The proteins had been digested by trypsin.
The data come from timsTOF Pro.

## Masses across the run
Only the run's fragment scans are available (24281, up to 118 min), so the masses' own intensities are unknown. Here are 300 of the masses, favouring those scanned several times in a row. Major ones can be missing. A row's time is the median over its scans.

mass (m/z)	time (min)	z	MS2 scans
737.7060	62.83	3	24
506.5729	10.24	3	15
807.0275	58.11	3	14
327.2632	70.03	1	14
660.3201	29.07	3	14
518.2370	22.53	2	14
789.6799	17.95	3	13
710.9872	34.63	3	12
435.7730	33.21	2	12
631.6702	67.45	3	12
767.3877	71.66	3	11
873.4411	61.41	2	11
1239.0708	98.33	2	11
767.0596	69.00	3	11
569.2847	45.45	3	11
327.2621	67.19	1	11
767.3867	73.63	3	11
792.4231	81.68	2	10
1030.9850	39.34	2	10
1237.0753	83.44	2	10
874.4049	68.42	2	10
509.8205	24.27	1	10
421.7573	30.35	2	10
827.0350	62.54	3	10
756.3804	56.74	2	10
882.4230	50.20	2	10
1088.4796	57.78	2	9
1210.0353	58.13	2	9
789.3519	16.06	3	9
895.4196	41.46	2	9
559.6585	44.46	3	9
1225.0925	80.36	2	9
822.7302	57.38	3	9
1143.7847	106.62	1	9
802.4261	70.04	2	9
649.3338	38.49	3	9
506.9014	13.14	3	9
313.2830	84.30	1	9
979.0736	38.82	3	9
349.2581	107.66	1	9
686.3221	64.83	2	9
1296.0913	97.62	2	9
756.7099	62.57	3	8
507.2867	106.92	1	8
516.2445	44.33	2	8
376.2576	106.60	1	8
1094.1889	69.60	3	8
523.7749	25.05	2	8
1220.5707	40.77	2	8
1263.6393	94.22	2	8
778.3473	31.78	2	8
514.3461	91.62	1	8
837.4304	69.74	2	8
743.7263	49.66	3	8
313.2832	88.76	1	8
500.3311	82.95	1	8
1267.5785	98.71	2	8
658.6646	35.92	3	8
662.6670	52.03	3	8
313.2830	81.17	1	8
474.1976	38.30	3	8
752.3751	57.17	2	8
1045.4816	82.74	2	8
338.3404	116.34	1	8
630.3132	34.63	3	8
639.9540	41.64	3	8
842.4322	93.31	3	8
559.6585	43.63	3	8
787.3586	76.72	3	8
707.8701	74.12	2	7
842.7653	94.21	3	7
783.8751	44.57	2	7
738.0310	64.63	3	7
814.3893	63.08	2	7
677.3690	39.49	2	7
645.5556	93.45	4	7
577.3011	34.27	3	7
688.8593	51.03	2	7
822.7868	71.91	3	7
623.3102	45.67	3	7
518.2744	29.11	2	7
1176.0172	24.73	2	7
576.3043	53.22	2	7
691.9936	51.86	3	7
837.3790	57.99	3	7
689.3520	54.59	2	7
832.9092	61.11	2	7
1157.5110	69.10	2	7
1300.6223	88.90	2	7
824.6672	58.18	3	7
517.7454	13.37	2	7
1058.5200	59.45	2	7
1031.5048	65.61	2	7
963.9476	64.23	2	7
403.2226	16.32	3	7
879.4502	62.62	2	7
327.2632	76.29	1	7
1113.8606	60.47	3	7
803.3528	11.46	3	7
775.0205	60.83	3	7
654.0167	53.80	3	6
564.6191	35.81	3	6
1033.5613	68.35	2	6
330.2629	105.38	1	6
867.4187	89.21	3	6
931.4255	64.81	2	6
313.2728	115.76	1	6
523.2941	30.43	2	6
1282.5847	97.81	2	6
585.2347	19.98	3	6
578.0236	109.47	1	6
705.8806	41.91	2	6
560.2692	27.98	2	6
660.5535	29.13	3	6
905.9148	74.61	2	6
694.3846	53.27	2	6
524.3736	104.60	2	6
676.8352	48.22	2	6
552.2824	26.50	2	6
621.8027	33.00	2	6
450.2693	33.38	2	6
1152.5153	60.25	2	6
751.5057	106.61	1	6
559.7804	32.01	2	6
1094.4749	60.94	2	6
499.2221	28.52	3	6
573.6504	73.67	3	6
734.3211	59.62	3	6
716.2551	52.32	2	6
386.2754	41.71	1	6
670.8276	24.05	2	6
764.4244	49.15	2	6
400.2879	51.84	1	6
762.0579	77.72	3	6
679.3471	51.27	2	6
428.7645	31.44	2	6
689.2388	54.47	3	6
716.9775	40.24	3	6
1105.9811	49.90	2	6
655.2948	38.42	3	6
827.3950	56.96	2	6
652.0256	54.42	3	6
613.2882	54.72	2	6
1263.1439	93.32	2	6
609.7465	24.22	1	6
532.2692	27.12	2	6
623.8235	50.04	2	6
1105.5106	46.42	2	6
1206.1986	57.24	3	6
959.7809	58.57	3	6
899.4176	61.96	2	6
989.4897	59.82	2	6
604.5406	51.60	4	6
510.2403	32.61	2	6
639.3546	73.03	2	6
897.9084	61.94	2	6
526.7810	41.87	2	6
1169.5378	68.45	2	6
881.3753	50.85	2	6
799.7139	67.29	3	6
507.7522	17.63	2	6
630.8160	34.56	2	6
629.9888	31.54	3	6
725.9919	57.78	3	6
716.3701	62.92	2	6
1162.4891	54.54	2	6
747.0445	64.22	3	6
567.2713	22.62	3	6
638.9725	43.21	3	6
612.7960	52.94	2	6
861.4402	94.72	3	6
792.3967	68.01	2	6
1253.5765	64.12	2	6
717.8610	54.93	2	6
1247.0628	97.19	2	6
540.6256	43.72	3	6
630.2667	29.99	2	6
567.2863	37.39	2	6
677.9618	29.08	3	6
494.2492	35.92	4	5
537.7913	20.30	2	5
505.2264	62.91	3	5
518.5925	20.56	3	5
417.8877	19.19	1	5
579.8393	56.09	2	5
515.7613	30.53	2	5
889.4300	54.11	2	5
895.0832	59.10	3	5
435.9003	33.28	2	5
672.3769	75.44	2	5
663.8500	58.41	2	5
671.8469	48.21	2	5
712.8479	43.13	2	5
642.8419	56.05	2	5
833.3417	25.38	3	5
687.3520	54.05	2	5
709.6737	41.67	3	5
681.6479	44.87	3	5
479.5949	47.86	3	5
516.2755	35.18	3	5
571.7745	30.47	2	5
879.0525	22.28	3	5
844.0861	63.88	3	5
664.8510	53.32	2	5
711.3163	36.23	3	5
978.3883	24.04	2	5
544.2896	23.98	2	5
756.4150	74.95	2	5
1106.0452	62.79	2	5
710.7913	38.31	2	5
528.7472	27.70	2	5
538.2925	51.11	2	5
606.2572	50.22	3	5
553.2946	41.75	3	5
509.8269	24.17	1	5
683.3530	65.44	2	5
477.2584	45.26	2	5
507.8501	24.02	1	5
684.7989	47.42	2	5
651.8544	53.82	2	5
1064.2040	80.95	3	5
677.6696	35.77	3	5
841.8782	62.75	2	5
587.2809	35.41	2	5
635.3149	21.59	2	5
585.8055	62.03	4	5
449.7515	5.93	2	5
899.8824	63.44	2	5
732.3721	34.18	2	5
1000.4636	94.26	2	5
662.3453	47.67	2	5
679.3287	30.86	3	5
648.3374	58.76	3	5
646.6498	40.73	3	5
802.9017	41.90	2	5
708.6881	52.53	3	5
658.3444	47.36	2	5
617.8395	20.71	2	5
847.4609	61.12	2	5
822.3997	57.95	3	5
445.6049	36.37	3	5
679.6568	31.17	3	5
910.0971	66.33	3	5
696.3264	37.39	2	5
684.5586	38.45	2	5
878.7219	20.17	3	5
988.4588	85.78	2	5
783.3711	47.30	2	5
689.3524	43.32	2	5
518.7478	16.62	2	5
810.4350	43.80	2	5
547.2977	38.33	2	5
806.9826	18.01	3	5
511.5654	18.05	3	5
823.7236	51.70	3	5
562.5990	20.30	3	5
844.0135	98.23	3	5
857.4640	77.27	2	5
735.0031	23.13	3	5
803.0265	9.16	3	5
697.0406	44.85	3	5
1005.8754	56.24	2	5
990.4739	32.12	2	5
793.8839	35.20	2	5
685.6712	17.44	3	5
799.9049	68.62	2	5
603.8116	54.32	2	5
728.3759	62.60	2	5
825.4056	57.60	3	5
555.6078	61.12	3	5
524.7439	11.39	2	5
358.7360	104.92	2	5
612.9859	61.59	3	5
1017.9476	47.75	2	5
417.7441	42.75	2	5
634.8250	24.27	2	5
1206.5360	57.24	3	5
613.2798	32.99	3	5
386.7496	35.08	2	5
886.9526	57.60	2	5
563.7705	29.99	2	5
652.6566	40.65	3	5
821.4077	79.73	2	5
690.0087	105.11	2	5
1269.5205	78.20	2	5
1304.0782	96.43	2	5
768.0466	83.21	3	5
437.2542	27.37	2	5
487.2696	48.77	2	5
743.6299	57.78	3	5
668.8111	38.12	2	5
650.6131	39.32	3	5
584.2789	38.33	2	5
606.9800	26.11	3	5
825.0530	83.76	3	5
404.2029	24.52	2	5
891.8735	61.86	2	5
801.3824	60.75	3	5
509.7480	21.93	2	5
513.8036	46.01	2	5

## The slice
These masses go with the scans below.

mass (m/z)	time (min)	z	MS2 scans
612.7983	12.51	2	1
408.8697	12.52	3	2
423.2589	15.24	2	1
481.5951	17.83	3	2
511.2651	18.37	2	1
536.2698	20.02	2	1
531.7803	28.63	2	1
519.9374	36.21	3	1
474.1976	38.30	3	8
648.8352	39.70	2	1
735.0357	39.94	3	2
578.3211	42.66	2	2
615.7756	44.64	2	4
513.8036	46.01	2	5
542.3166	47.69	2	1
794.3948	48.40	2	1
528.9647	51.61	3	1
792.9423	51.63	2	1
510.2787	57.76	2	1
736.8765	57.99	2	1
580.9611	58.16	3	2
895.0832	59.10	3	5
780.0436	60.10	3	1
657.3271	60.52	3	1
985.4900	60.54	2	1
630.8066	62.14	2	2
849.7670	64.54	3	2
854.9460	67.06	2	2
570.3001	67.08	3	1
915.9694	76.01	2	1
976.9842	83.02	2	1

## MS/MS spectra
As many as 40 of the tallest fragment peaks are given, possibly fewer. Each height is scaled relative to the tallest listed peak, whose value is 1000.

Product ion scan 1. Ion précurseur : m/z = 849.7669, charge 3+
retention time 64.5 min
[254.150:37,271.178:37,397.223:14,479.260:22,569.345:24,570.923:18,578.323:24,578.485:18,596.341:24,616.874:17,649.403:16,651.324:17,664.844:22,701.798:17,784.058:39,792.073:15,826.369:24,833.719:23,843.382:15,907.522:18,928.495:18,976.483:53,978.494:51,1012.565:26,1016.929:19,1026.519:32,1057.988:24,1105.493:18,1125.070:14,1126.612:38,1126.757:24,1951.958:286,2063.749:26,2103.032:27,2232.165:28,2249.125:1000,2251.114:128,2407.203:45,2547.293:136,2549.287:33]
Fragment ions:
mz,ion
254.150,int GVP
271.178,y5-NH3²⁺
479.260,b6-H2O
578.323,b7-H2O
596.341,b7
664.844,y12²⁺
976.483,y19²⁺
1012.565,y9
1125.070,y22²⁺
1126.612,y10
1951.958,y19
2249.125,y22
2547.293,p
Interpretation: AAGVPTVPGSDGPLSDNPDEIRAIAK (possible, 60%)

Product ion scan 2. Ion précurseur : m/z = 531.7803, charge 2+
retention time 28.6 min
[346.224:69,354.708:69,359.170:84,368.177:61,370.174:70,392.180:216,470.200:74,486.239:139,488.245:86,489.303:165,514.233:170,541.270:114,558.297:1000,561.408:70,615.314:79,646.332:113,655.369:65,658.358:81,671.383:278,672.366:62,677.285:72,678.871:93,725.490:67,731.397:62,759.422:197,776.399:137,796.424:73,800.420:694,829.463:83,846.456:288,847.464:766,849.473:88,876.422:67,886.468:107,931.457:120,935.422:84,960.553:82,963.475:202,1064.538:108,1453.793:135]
Fragment ions:
mz,ion
392.180,b3
541.270,y5-NH3
558.297,y5
671.383,y6
800.420,y7
963.475,y8
Interpretation: VYEIPQASR (confident, 99%)

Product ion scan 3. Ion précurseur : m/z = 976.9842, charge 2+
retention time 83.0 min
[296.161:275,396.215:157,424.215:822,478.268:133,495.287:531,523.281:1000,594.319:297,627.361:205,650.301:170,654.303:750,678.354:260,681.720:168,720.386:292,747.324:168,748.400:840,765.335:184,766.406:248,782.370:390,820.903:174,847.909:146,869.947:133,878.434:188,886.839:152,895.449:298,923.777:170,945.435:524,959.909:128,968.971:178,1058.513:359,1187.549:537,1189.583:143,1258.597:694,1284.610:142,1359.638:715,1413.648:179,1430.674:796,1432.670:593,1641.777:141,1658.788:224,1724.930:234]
Fragment ions:
mz,ion
296.161,b3
424.215,b4
495.287,a5
523.281,b5
594.319,b6
654.303,y5
678.354,b7-NH3
748.400,b8-H2O
765.335,y6-NH3
766.406,b8
782.370,y6
820.903,y14-NH3²⁺
878.434,b9-NH3
895.449,b9
945.435,y7
1058.513,y8
1187.549,y9
1258.597,y10
1359.638,y11
1413.648,y12-NH3
1430.674,y12
Interpretation: [-17.0265]-QIAQVATAELYQYDQTK (confident, 99%)

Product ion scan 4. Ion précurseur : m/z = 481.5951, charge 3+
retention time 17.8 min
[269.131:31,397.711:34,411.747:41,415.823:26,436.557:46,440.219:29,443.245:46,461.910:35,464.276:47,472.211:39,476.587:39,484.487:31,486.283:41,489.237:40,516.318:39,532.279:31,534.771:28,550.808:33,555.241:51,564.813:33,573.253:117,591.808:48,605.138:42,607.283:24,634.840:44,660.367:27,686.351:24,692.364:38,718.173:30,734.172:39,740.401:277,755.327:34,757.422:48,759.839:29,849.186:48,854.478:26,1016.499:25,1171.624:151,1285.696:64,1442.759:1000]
Fragment ions: no assignments
Interpretation: not identified

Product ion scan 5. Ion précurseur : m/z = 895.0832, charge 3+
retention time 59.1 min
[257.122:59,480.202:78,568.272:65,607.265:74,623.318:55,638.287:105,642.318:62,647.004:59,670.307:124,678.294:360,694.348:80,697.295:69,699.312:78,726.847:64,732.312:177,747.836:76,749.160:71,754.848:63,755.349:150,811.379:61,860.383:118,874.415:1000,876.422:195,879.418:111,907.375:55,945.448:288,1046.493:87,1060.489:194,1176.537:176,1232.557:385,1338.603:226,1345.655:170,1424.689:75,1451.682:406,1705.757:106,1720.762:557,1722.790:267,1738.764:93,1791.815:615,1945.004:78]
Fragment ions:
mz,ion
257.122,b3
607.265,y5
678.294,y6
754.848,y14²⁺
860.383,b9
874.415,y8
945.448,y9
1046.493,y10
1060.489,b11
1232.557,y12
1338.603,b13
1345.655,y13
1451.682,b14
1705.757,y16-NH3
1720.762,b17-H2O
1722.790,y16
1738.764,b17
1791.815,b18-H2O
Interpretation: AQGVSGNVM[+15.9949]TVDYLGETAPVAQC[+57.0215]SGR (probable, 90%)

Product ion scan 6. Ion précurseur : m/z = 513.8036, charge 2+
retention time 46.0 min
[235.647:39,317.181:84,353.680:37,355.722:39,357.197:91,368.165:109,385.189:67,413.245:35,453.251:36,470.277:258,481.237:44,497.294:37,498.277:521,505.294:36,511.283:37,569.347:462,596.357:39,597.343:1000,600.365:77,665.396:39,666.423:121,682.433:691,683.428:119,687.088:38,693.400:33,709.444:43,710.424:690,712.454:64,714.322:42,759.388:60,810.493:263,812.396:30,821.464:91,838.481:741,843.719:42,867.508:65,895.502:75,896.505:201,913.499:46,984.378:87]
Fragment ions:
mz,ion
317.181,y3
355.722,b7²⁺
357.197,a4
368.165,b4-NH3
385.189,b4
413.245,y4-NH3
470.277,a5
498.277,b5
505.294,p-NH3²⁺
569.347,a6
597.343,b6
682.433,a7
693.400,b7-NH3
710.424,b7
810.493,a8
821.464,b8-NH3
838.481,b8
867.508,a9
895.502,b9
Interpretation: RGGNIVIQGL (confident, 99%)

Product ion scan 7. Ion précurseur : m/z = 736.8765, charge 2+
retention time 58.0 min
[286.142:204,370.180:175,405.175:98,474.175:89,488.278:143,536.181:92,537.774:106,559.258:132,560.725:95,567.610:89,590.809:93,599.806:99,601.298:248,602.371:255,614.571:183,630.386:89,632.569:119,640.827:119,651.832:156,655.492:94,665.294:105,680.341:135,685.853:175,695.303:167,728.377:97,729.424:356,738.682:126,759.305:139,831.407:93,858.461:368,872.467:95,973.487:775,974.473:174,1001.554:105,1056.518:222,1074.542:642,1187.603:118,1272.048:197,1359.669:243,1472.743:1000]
Fragment ions:
mz,ion
286.142,b3
488.278,y4
537.774,y9²⁺
651.832,y11²⁺
680.341,y12²⁺
728.377,p-NH3²⁺
729.424,y6
858.461,y7
973.487,y8
1056.518,y9-H2O
1074.542,y9
1187.603,y10
1359.669,y12
Interpretation: IGDLTDEQLDVVR (confident, 99%)

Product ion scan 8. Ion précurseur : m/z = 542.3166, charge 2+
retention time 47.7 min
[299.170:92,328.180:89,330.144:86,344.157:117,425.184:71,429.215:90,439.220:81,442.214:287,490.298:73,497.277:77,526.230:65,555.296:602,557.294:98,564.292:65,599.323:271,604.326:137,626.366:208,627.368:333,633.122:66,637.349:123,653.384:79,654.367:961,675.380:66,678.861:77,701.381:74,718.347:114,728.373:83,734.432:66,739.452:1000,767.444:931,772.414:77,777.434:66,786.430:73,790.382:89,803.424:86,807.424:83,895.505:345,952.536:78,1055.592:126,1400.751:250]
Relative to scan 6, this peptide measures about 57.03 Da heavier. Moved by the same mass: that scan's b4 to 442.214, b5 to 555.296, b6 to 654.367, b7 to 767.444, b8 to 895.505.
Fragment ions:
mz,ion
299.170,y3-H2O
425.184,b4-NH3
442.214,b4
555.296,b5
626.366,a6
637.349,b6-NH3
654.367,b6
739.452,a7
767.444,b7
895.505,b8
952.536,b9
Interpretation: [+57.0215]-RGGNIVIQGL (likely, 70%)

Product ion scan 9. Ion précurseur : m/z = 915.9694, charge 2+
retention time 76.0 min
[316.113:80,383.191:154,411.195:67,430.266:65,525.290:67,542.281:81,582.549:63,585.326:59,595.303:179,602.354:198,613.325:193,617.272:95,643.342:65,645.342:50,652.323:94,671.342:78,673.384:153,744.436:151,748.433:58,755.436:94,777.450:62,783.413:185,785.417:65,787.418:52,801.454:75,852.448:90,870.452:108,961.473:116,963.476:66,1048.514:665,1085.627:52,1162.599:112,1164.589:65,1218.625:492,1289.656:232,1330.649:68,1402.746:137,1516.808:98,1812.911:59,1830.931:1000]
Fragment ions:
mz,ion
316.113,b3
542.281,b5
585.326,y6-NH3
595.303,b6-H2O
602.354,y6
613.325,b6
645.342,y14²⁺
652.323,b7-H2O
744.436,y8
783.413,b8
801.454,y9
852.448,b9-H2O
870.452,b9
961.473,y10
1048.514,y11
1218.625,y13
1289.656,y14
1402.746,y15
1830.931,p
Interpretation: EEGILAGISC[+57.0215]GAATAAALR (confident, 99%)

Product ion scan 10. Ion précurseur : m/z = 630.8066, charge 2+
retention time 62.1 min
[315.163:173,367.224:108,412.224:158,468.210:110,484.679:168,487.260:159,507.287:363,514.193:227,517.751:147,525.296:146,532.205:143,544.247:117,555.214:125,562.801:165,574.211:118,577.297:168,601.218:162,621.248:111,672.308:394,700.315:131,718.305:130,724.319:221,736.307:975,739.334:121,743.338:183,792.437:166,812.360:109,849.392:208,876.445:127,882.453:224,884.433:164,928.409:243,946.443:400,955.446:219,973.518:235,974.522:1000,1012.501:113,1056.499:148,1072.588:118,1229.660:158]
Fragment ions:
mz,ion
315.163,b4
507.287,b6-H2O
525.296,b6
532.205,int PDM[+15.9949]AT
621.248,y6-H2O
672.308,y7-CH4SO
718.305,y7-H2O
736.307,y7
849.392,y8
882.453,y9-CH4SO
946.443,y9
955.446,b10
1056.499,b11
Interpretation: GGSLPLPDM[+15.9949]ATSV (confident, 99%)

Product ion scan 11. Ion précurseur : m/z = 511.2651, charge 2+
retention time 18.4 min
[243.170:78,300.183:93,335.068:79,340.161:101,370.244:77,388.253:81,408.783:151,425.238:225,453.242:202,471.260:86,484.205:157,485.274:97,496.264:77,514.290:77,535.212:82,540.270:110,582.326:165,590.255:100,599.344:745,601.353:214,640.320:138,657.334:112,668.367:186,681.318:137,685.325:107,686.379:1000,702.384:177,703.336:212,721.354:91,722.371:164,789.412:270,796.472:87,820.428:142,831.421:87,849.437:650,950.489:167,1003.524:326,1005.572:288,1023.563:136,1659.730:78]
Fragment ions:
mz,ion
243.170,y2-NH3
300.183,y5²⁺
340.161,int PNQ
370.244,y3-H2O
388.253,y3
453.242,int PNQL
485.274,y4-NH3
582.326,y5-NH3
599.344,y5
668.367,y6-H2O
686.379,y6
831.421,y7-H2O
849.437,y7
950.489,y8
Interpretation: ATYSPNQLK (confident, 99%)

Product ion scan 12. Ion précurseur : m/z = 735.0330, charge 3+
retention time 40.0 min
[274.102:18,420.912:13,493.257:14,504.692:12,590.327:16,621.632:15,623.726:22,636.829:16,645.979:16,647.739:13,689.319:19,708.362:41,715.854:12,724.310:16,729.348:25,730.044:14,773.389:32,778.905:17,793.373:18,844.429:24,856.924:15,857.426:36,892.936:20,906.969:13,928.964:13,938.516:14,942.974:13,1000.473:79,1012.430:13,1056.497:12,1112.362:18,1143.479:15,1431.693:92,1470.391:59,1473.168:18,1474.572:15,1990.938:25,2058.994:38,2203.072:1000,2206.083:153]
Fragment ions:
mz,ion
708.362,b13²⁺
715.854,y14²⁺
729.348,p-NH3³⁺
773.389,b7
844.429,b8
856.924,b16²⁺
942.974,b18²⁺
1000.473,b19²⁺
1056.497,y11
2203.072,p
Interpretation: GRPIYADAFRPGNPAEATDGK (probable, 90%)

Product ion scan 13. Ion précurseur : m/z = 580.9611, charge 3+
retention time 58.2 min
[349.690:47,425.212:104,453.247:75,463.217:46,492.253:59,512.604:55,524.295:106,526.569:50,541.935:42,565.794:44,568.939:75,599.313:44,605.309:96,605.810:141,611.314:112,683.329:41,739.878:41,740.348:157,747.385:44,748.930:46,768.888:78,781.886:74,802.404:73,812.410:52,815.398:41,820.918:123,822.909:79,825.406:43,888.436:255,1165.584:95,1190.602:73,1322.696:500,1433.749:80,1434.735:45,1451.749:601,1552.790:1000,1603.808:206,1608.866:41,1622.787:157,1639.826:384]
Fragment ions:
mz,ion
425.212,y3
492.253,b9-H2O²⁺
565.794,b10²⁺
605.309,y10²⁺
605.810,y10²⁺ iso1
611.314,y5
740.348,y6
888.436,b8
1322.696,y11
1433.749,y12-H2O
1434.735,y12-NH3
1451.749,y12
1552.790,y13
1622.787,y14-NH3
1639.826,y14
Interpretation: TSTELAREIESVYSR (confident, 99%)

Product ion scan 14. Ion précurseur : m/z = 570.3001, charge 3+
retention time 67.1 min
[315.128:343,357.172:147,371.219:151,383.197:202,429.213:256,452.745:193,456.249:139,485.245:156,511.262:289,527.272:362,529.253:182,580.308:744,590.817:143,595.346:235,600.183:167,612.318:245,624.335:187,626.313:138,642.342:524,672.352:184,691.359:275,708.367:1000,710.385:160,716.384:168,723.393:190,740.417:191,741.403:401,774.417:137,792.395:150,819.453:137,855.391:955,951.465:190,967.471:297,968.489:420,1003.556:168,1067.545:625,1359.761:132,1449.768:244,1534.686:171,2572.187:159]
Fragment ions:
mz,ion
315.128,int ANE
357.172,int NEI
383.197,b4-NH3
529.253,b5
580.308,y6
590.817,y11²⁺
624.335,b6-H2O
642.342,b6
708.367,y7
723.393,b7-H2O
741.403,b7
855.391,y8
951.465,y9-NH3
968.489,y9
1067.545,y10
Interpretation: TLANEIVLM[+15.9949]QAGSAFK (probable, 90%)

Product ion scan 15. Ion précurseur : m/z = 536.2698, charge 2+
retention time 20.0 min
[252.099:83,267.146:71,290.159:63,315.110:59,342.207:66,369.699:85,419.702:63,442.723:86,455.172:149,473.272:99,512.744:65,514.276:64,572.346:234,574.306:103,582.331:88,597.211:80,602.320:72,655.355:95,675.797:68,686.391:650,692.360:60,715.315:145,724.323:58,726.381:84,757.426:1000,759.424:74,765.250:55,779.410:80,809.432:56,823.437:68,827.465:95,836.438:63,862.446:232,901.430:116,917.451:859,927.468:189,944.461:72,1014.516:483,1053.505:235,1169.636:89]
Fragment ions:
mz,ion
315.110,b3
342.207,y3-NH3
572.346,y5
597.211,b6-NH3
686.391,y6
757.426,y7
917.451,y8
1014.516,y9
Interpretation: GPC[+57.0215]ANNVRAI (confident, 99%)

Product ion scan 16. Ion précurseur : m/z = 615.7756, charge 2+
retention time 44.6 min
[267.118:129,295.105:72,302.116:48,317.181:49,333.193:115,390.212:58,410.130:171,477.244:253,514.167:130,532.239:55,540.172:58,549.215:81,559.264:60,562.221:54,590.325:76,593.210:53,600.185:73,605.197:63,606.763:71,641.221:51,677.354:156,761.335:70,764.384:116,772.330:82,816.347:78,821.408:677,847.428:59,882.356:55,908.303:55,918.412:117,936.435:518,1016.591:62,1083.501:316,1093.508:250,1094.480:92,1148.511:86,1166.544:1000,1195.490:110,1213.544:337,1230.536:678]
Fragment ions:
mz,ion
267.118,a2
295.105,b2
333.193,y2
390.212,y3
410.130,b3
477.244,y4
590.325,y5
606.763,p-H2O²⁺
641.221,b6
677.354,y6
764.384,y7
821.408,y8
918.412,y9-H2O
936.435,y9
1083.501,y10
1230.536,p
Interpretation: M[+15.9949]FDGSSISGWK (confident, 99%)

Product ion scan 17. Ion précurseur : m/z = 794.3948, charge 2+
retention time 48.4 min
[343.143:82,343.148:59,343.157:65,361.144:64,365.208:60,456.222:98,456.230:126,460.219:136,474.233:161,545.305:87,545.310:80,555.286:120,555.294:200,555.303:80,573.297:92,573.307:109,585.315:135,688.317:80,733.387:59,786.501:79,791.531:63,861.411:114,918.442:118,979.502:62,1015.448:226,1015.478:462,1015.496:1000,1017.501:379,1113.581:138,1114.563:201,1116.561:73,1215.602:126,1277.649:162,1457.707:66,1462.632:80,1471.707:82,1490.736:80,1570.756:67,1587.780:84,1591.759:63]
Fragment ions:
mz,ion
456.230,b4-H2O
474.233,b4
545.310,a5
555.294,b5-H2O
573.307,b5
585.315,y6
688.317,y13²⁺
861.411,y8
918.442,y9
1015.496,y10
1114.563,y11
1215.602,y12
1471.707,y14-NH3
Interpretation: VIC[+57.0215]TVPGEFPGAGQR (confident, 99%)

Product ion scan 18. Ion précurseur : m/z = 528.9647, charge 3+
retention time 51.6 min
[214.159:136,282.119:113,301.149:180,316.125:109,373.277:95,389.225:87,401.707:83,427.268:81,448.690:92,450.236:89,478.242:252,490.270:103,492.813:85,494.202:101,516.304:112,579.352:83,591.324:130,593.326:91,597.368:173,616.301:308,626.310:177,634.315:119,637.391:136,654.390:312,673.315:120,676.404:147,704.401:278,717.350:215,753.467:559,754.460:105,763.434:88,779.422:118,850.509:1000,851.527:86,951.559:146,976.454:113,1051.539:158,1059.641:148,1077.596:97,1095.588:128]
Fragment ions:
mz,ion
282.119,int GSH
373.277,y3
478.242,int PVGSH
490.270,b4
579.352,y5-H2O
591.324,int PVGSHI
597.368,y5
616.301,b6-H2O
634.315,b6
654.390,y6
717.350,b7-H2O
753.467,y7
850.509,y8
951.559,y9
1077.596,y11-H2O
Interpretation: [+57.0215]-IAFTGSTPVGSHILK (likely, 70%)

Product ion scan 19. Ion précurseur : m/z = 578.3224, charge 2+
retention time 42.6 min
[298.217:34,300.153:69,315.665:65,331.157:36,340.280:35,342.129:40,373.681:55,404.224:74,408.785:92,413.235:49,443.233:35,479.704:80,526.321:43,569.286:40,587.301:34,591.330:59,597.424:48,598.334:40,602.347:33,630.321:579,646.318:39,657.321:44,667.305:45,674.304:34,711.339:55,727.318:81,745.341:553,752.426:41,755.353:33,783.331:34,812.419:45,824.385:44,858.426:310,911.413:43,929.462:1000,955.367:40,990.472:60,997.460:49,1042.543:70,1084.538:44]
Fragment ions:
mz,ion
298.217,b3
300.153,int AID
315.665,y6²⁺
342.129,int DPE
404.224,y4
413.235,int IAID
526.321,b5
630.321,y6
745.341,y7
752.426,b7
858.426,y8
929.462,y9
1042.543,y10
Interpretation: LIAIDPETGAR (confident, 99%)

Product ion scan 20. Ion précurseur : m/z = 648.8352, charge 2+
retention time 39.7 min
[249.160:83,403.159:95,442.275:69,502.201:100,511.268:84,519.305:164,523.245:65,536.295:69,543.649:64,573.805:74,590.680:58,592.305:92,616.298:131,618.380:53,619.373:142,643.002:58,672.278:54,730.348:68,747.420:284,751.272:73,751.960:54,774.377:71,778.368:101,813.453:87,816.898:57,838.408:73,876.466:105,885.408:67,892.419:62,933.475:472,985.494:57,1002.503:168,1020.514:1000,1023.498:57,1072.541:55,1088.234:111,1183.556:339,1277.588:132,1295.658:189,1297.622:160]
Fragment ions:
mz,ion
249.160,a2
519.305,y5
592.305,y11²⁺
618.380,y6
747.420,y7
778.368,b7
876.466,y8
933.475,y9
1002.503,y10-H2O
1020.514,y10
Interpretation: LYSGEEVLSTAK (confident, 99%)

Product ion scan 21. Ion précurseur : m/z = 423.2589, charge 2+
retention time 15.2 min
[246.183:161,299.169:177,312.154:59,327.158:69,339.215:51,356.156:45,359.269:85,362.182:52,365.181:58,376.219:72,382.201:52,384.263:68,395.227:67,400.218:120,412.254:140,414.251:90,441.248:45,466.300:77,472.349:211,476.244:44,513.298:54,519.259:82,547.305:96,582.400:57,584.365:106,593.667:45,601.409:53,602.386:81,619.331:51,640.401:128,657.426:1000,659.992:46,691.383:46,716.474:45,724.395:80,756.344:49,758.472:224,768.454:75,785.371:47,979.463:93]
Fragment ions:
mz,ion
246.183,y2
299.169,int GQI
356.156,b4-H2O
359.269,y3
400.218,int TGQI
412.254,int GQII
414.251,p-H2O²⁺
472.349,y4
640.401,y6-NH3
657.426,y6
758.472,y7
Interpretation: STGQIIVK (confident, 99%)

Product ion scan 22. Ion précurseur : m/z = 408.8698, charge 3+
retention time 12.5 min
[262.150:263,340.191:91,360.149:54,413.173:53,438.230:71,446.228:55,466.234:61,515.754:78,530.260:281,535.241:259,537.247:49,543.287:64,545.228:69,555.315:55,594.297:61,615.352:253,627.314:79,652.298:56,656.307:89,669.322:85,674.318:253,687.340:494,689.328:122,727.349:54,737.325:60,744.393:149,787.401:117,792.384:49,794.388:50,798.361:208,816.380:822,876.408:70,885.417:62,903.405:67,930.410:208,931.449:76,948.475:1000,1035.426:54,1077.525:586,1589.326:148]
Fragment ions:
mz,ion
262.150,y2
360.149,y3-NH3
446.228,y8²⁺
466.234,y9-NH3²⁺
530.260,y10-H2O²⁺
535.241,y5
674.318,y6-NH3
787.401,y7-NH3
931.449,y9-NH3
948.475,y9
1077.525,y10
Interpretation: FEGSLRGTDSR (confident, 99%)

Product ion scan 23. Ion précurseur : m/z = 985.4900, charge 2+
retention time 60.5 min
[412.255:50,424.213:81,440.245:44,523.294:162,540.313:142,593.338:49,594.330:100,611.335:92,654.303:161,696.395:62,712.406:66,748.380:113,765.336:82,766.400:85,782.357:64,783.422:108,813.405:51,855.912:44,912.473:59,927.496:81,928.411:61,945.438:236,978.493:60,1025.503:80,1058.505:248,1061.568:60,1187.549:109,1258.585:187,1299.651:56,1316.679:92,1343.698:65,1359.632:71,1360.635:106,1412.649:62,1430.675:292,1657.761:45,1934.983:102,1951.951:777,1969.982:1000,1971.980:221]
Compared with scan 3, the neutral mass is about 17.01 Da heavier. The peaks in common include that scan's y5, y6, y7, y8, y9, y10, y11 and y12. Shifted by that mass: scan 3's b6 to 611.335, b8 to 783.422, b9 to 912.473.
Fragment ions:
mz,ion
412.255,int IAQV
424.213,b4-NH3
523.294,b5-NH3
540.313,b5
593.338,b6-H2O
594.330,b6-NH3
611.335,b6
654.303,y5
712.406,b7
765.336,y6-NH3
766.400,b8-NH3
782.357,y6
783.422,b8
855.912,y15-H2O²⁺
912.473,b9
928.411,y7-NH3
945.438,y7
1058.505,y8
1187.549,y9
1258.585,y10
1299.651,b12-NH3
1316.679,b12
1359.632,y11
1360.635,y11 iso1
1412.649,y12-H2O
1430.675,y12
1969.982,p
Interpretation: QIAQVATAELYQYDQTK (confident, 99%)

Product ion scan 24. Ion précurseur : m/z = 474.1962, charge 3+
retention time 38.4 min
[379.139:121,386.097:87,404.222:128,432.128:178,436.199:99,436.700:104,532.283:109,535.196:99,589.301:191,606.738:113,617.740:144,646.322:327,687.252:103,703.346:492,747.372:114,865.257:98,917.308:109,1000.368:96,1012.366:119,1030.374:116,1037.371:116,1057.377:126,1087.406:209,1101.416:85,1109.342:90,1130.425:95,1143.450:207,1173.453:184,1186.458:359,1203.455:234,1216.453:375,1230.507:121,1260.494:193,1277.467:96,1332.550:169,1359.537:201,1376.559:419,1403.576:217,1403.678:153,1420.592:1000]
Fragment ions: no assignments
Interpretation: unidentified

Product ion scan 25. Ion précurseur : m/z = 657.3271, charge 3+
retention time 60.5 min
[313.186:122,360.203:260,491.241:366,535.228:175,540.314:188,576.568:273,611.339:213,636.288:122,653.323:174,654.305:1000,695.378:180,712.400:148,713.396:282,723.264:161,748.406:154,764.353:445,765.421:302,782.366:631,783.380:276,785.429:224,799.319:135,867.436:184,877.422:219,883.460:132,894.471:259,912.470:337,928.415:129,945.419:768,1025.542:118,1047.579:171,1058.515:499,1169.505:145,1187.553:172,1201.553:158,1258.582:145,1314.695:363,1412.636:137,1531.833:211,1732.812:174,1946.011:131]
The same neutral mass as scan 23, at another charge and at about the same time. Shared peaks include that scan's b7, b9, y5, y6, y7, y8, y9 and y10.
Fragment ions:
mz,ion
313.186,b3
491.241,y4
540.314,b5
611.339,b6
636.288,y5-H2O
654.305,y5
695.378,b7-NH3
712.400,b7
764.353,y6-H2O
765.421,b8-H2O
782.366,y6
894.471,b9-H2O
912.470,b9
928.415,y7-NH3
945.419,y7
1025.542,b10
1058.515,y8
1187.553,y9
1258.582,y10
1412.636,y12-H2O
Interpretation: QIAQVATAELYQYDQTK (confident, 99%)

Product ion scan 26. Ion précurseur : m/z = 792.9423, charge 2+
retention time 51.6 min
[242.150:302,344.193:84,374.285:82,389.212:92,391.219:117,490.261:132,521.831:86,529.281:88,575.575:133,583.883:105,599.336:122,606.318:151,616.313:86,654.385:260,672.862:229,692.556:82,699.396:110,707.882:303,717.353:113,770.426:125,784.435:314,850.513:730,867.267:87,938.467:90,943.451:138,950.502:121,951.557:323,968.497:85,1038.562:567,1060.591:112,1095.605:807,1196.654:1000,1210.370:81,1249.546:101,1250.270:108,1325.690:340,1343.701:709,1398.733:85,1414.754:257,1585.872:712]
Fragment ions:
mz,ion
242.150,b2
389.212,b3
490.261,b4
529.281,b5-H2O
616.313,b6-H2O
654.385,y6
707.882,y14²⁺
717.353,b7-H2O
784.435,p-NH3²⁺
850.513,y8
951.557,y9
1095.605,y11
1196.654,y12
1325.690,b13
1343.701,y13
1414.754,y14
Interpretation: [+57.0215]-IAFTGSTPVGSHILK (probable, 85%)

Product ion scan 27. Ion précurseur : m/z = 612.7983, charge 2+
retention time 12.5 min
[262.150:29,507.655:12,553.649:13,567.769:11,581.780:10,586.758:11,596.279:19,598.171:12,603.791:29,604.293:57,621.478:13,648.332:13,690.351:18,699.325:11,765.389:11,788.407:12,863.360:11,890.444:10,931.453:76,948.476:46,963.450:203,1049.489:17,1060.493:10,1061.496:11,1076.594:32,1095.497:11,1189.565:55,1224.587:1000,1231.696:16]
Fragment ions:
mz,ion
262.150,y2
603.791,p-H2O²⁺
604.293,p-NH3²⁺
690.351,b6
931.453,y9-NH3
948.476,y9
963.450,b9
1060.493,y10-NH3
1061.496,y10-NH3 iso1
Interpretation: FEGSLRGTDSR (probable, 90%)

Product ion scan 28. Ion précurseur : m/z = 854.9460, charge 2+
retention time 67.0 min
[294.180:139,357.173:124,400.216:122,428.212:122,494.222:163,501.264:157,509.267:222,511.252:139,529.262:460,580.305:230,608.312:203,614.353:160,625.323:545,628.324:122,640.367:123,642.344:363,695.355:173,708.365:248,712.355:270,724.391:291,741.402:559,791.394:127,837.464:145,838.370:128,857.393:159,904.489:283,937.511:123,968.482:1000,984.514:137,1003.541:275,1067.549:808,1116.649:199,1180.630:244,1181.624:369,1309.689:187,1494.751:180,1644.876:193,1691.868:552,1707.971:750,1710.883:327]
The same neutral mass as scan 14, in a different charge state and at about the same time. Recurring here: scan 14's b5, b6, b7, y6, y7, y9 and y10.
Fragment ions:
mz,ion
294.180,y2
357.173,int NEI
400.216,b4
428.212,int LANE
501.264,a5
509.267,y5
511.252,b5-H2O
529.262,b5
580.305,y6
625.323,b6-NH3
642.344,b6
708.365,y7
712.355,y13²⁺
724.391,b7-NH3
741.402,b7
837.464,b8-NH3
838.370,y8-NH3
904.489,y9-CH4SO
968.482,y9
984.514,b9-NH3
1067.549,y10
1180.630,y11
1309.689,y12
1494.751,y14
Interpretation: TLANEIVLM[+15.9949]QAGSAFK (confident, 99%)

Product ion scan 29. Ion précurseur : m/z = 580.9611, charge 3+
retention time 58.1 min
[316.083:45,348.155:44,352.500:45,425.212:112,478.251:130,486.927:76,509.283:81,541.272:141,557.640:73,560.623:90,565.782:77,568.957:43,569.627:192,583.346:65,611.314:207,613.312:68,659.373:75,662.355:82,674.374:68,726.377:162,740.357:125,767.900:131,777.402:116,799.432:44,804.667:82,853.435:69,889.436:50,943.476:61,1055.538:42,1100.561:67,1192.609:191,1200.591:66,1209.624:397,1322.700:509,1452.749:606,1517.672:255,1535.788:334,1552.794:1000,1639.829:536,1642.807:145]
Same precursor as scan 13 and at about the same time. Shared peaks include scan 13's b10²⁺, y3, y5, y6, y11, y13 and y14.
Fragment ions:
mz,ion
425.212,y3
565.782,b10²⁺
611.314,y5
726.377,y12²⁺
740.357,y6
767.900,y13-H2O²⁺
853.435,y7
1192.609,y10-NH3
1200.591,b11-NH3
1209.624,y10
1322.700,y11
1535.788,y13-NH3
1552.794,y13
1639.829,y14
Interpretation: TSTELAREIESVYSR (confident, 98%)

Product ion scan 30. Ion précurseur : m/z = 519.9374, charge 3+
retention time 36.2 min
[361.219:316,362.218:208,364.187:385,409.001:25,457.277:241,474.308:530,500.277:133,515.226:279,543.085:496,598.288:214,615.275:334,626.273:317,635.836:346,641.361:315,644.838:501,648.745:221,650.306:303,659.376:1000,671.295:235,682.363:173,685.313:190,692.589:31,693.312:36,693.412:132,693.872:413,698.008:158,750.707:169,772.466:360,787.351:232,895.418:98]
Fragment ions:
mz,ion
361.219,y3
457.277,y4-NH3
474.308,y4
635.836,y12-H2O²⁺
641.361,y6-H2O
644.838,y12²⁺
659.376,y6
772.466,y7
Interpretation: ATPDKDSALGQLSVR (likely, 80%)

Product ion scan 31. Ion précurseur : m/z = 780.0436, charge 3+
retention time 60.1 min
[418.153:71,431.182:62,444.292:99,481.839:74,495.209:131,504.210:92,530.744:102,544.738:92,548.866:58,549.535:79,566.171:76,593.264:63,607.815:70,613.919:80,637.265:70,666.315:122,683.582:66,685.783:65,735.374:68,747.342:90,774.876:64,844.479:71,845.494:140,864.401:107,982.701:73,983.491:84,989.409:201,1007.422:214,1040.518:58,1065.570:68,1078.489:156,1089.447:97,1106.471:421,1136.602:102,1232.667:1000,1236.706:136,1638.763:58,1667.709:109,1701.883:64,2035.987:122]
Fragment ions:
mz,ion
444.292,y4
495.209,b9-H2O²⁺
504.210,b9²⁺
544.738,b10-H2O²⁺
593.264,b11-H2O²⁺
637.265,b5
666.315,b13²⁺
844.479,y8
989.409,b9-H2O
1007.422,b9
1078.489,a10
1089.447,b10-NH3
1106.471,b10
1232.667,y12
1701.883,y17
Interpretation: NEQHQPEGSVPAGYDIATGVRL (probable, 90%)

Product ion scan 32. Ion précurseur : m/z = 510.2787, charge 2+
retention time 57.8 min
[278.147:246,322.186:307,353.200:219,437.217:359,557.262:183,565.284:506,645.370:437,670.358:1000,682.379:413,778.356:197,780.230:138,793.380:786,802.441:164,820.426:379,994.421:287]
Fragment ions:
mz,ion
322.186,y2
437.217,y3
565.284,y5
793.380,y7
Interpretation: IIDLGADFR (confident, 98%)

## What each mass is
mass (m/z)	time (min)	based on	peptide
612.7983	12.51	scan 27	FEGSLRGTDSR
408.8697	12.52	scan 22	FEGSLRGTDSR
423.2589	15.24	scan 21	STGQIIVK
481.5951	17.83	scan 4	unassigned
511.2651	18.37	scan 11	ATYSPNQLK
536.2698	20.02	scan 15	GPC[+57.0215]ANNVRAI
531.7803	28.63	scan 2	VYEIPQASR
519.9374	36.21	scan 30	ATPDKDSALGQLSVR (uncertain)
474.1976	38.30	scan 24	unassigned
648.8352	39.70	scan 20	LYSGEEVLSTAK
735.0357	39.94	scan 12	GRPIYADAFRPGNPAEATDGK
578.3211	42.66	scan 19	LIAIDPETGAR
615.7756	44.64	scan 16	M[+15.9949]FDGSSISGWK
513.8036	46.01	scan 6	RGGNIVIQGL
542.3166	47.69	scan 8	[+57.0215]-RGGNIVIQGL (uncertain)
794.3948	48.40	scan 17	VIC[+57.0215]TVPGEFPGAGQR
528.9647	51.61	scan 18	[+57.0215]-IAFTGSTPVGSHILK (uncertain)
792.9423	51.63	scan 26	[+57.0215]-IAFTGSTPVGSHILK
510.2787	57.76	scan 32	IIDLGADFR
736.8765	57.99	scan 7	IGDLTDEQLDVVR
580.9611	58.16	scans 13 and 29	TSTELAREIESVYSR
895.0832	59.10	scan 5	AQGVSGNVM[+15.9949]TVDYLGETAPVAQC[+57.0215]SGR
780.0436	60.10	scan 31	NEQHQPEGSVPAGYDIATGVRL
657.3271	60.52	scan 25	QIAQVATAELYQYDQTK
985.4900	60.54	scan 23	QIAQVATAELYQYDQTK
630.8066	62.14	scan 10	GGSLPLPDM[+15.9949]ATSV
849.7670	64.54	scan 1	AAGVPTVPGSDGPLSDNPDEIRAIAK (uncertain)
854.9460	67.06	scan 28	TLANEIVLM[+15.9949]QAGSAFK
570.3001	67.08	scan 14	TLANEIVLM[+15.9949]QAGSAFK
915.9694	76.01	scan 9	EEGILAGISC[+57.0215]GAATAAALR
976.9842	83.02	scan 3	[-17.0265]-QIAQVATAELYQYDQTK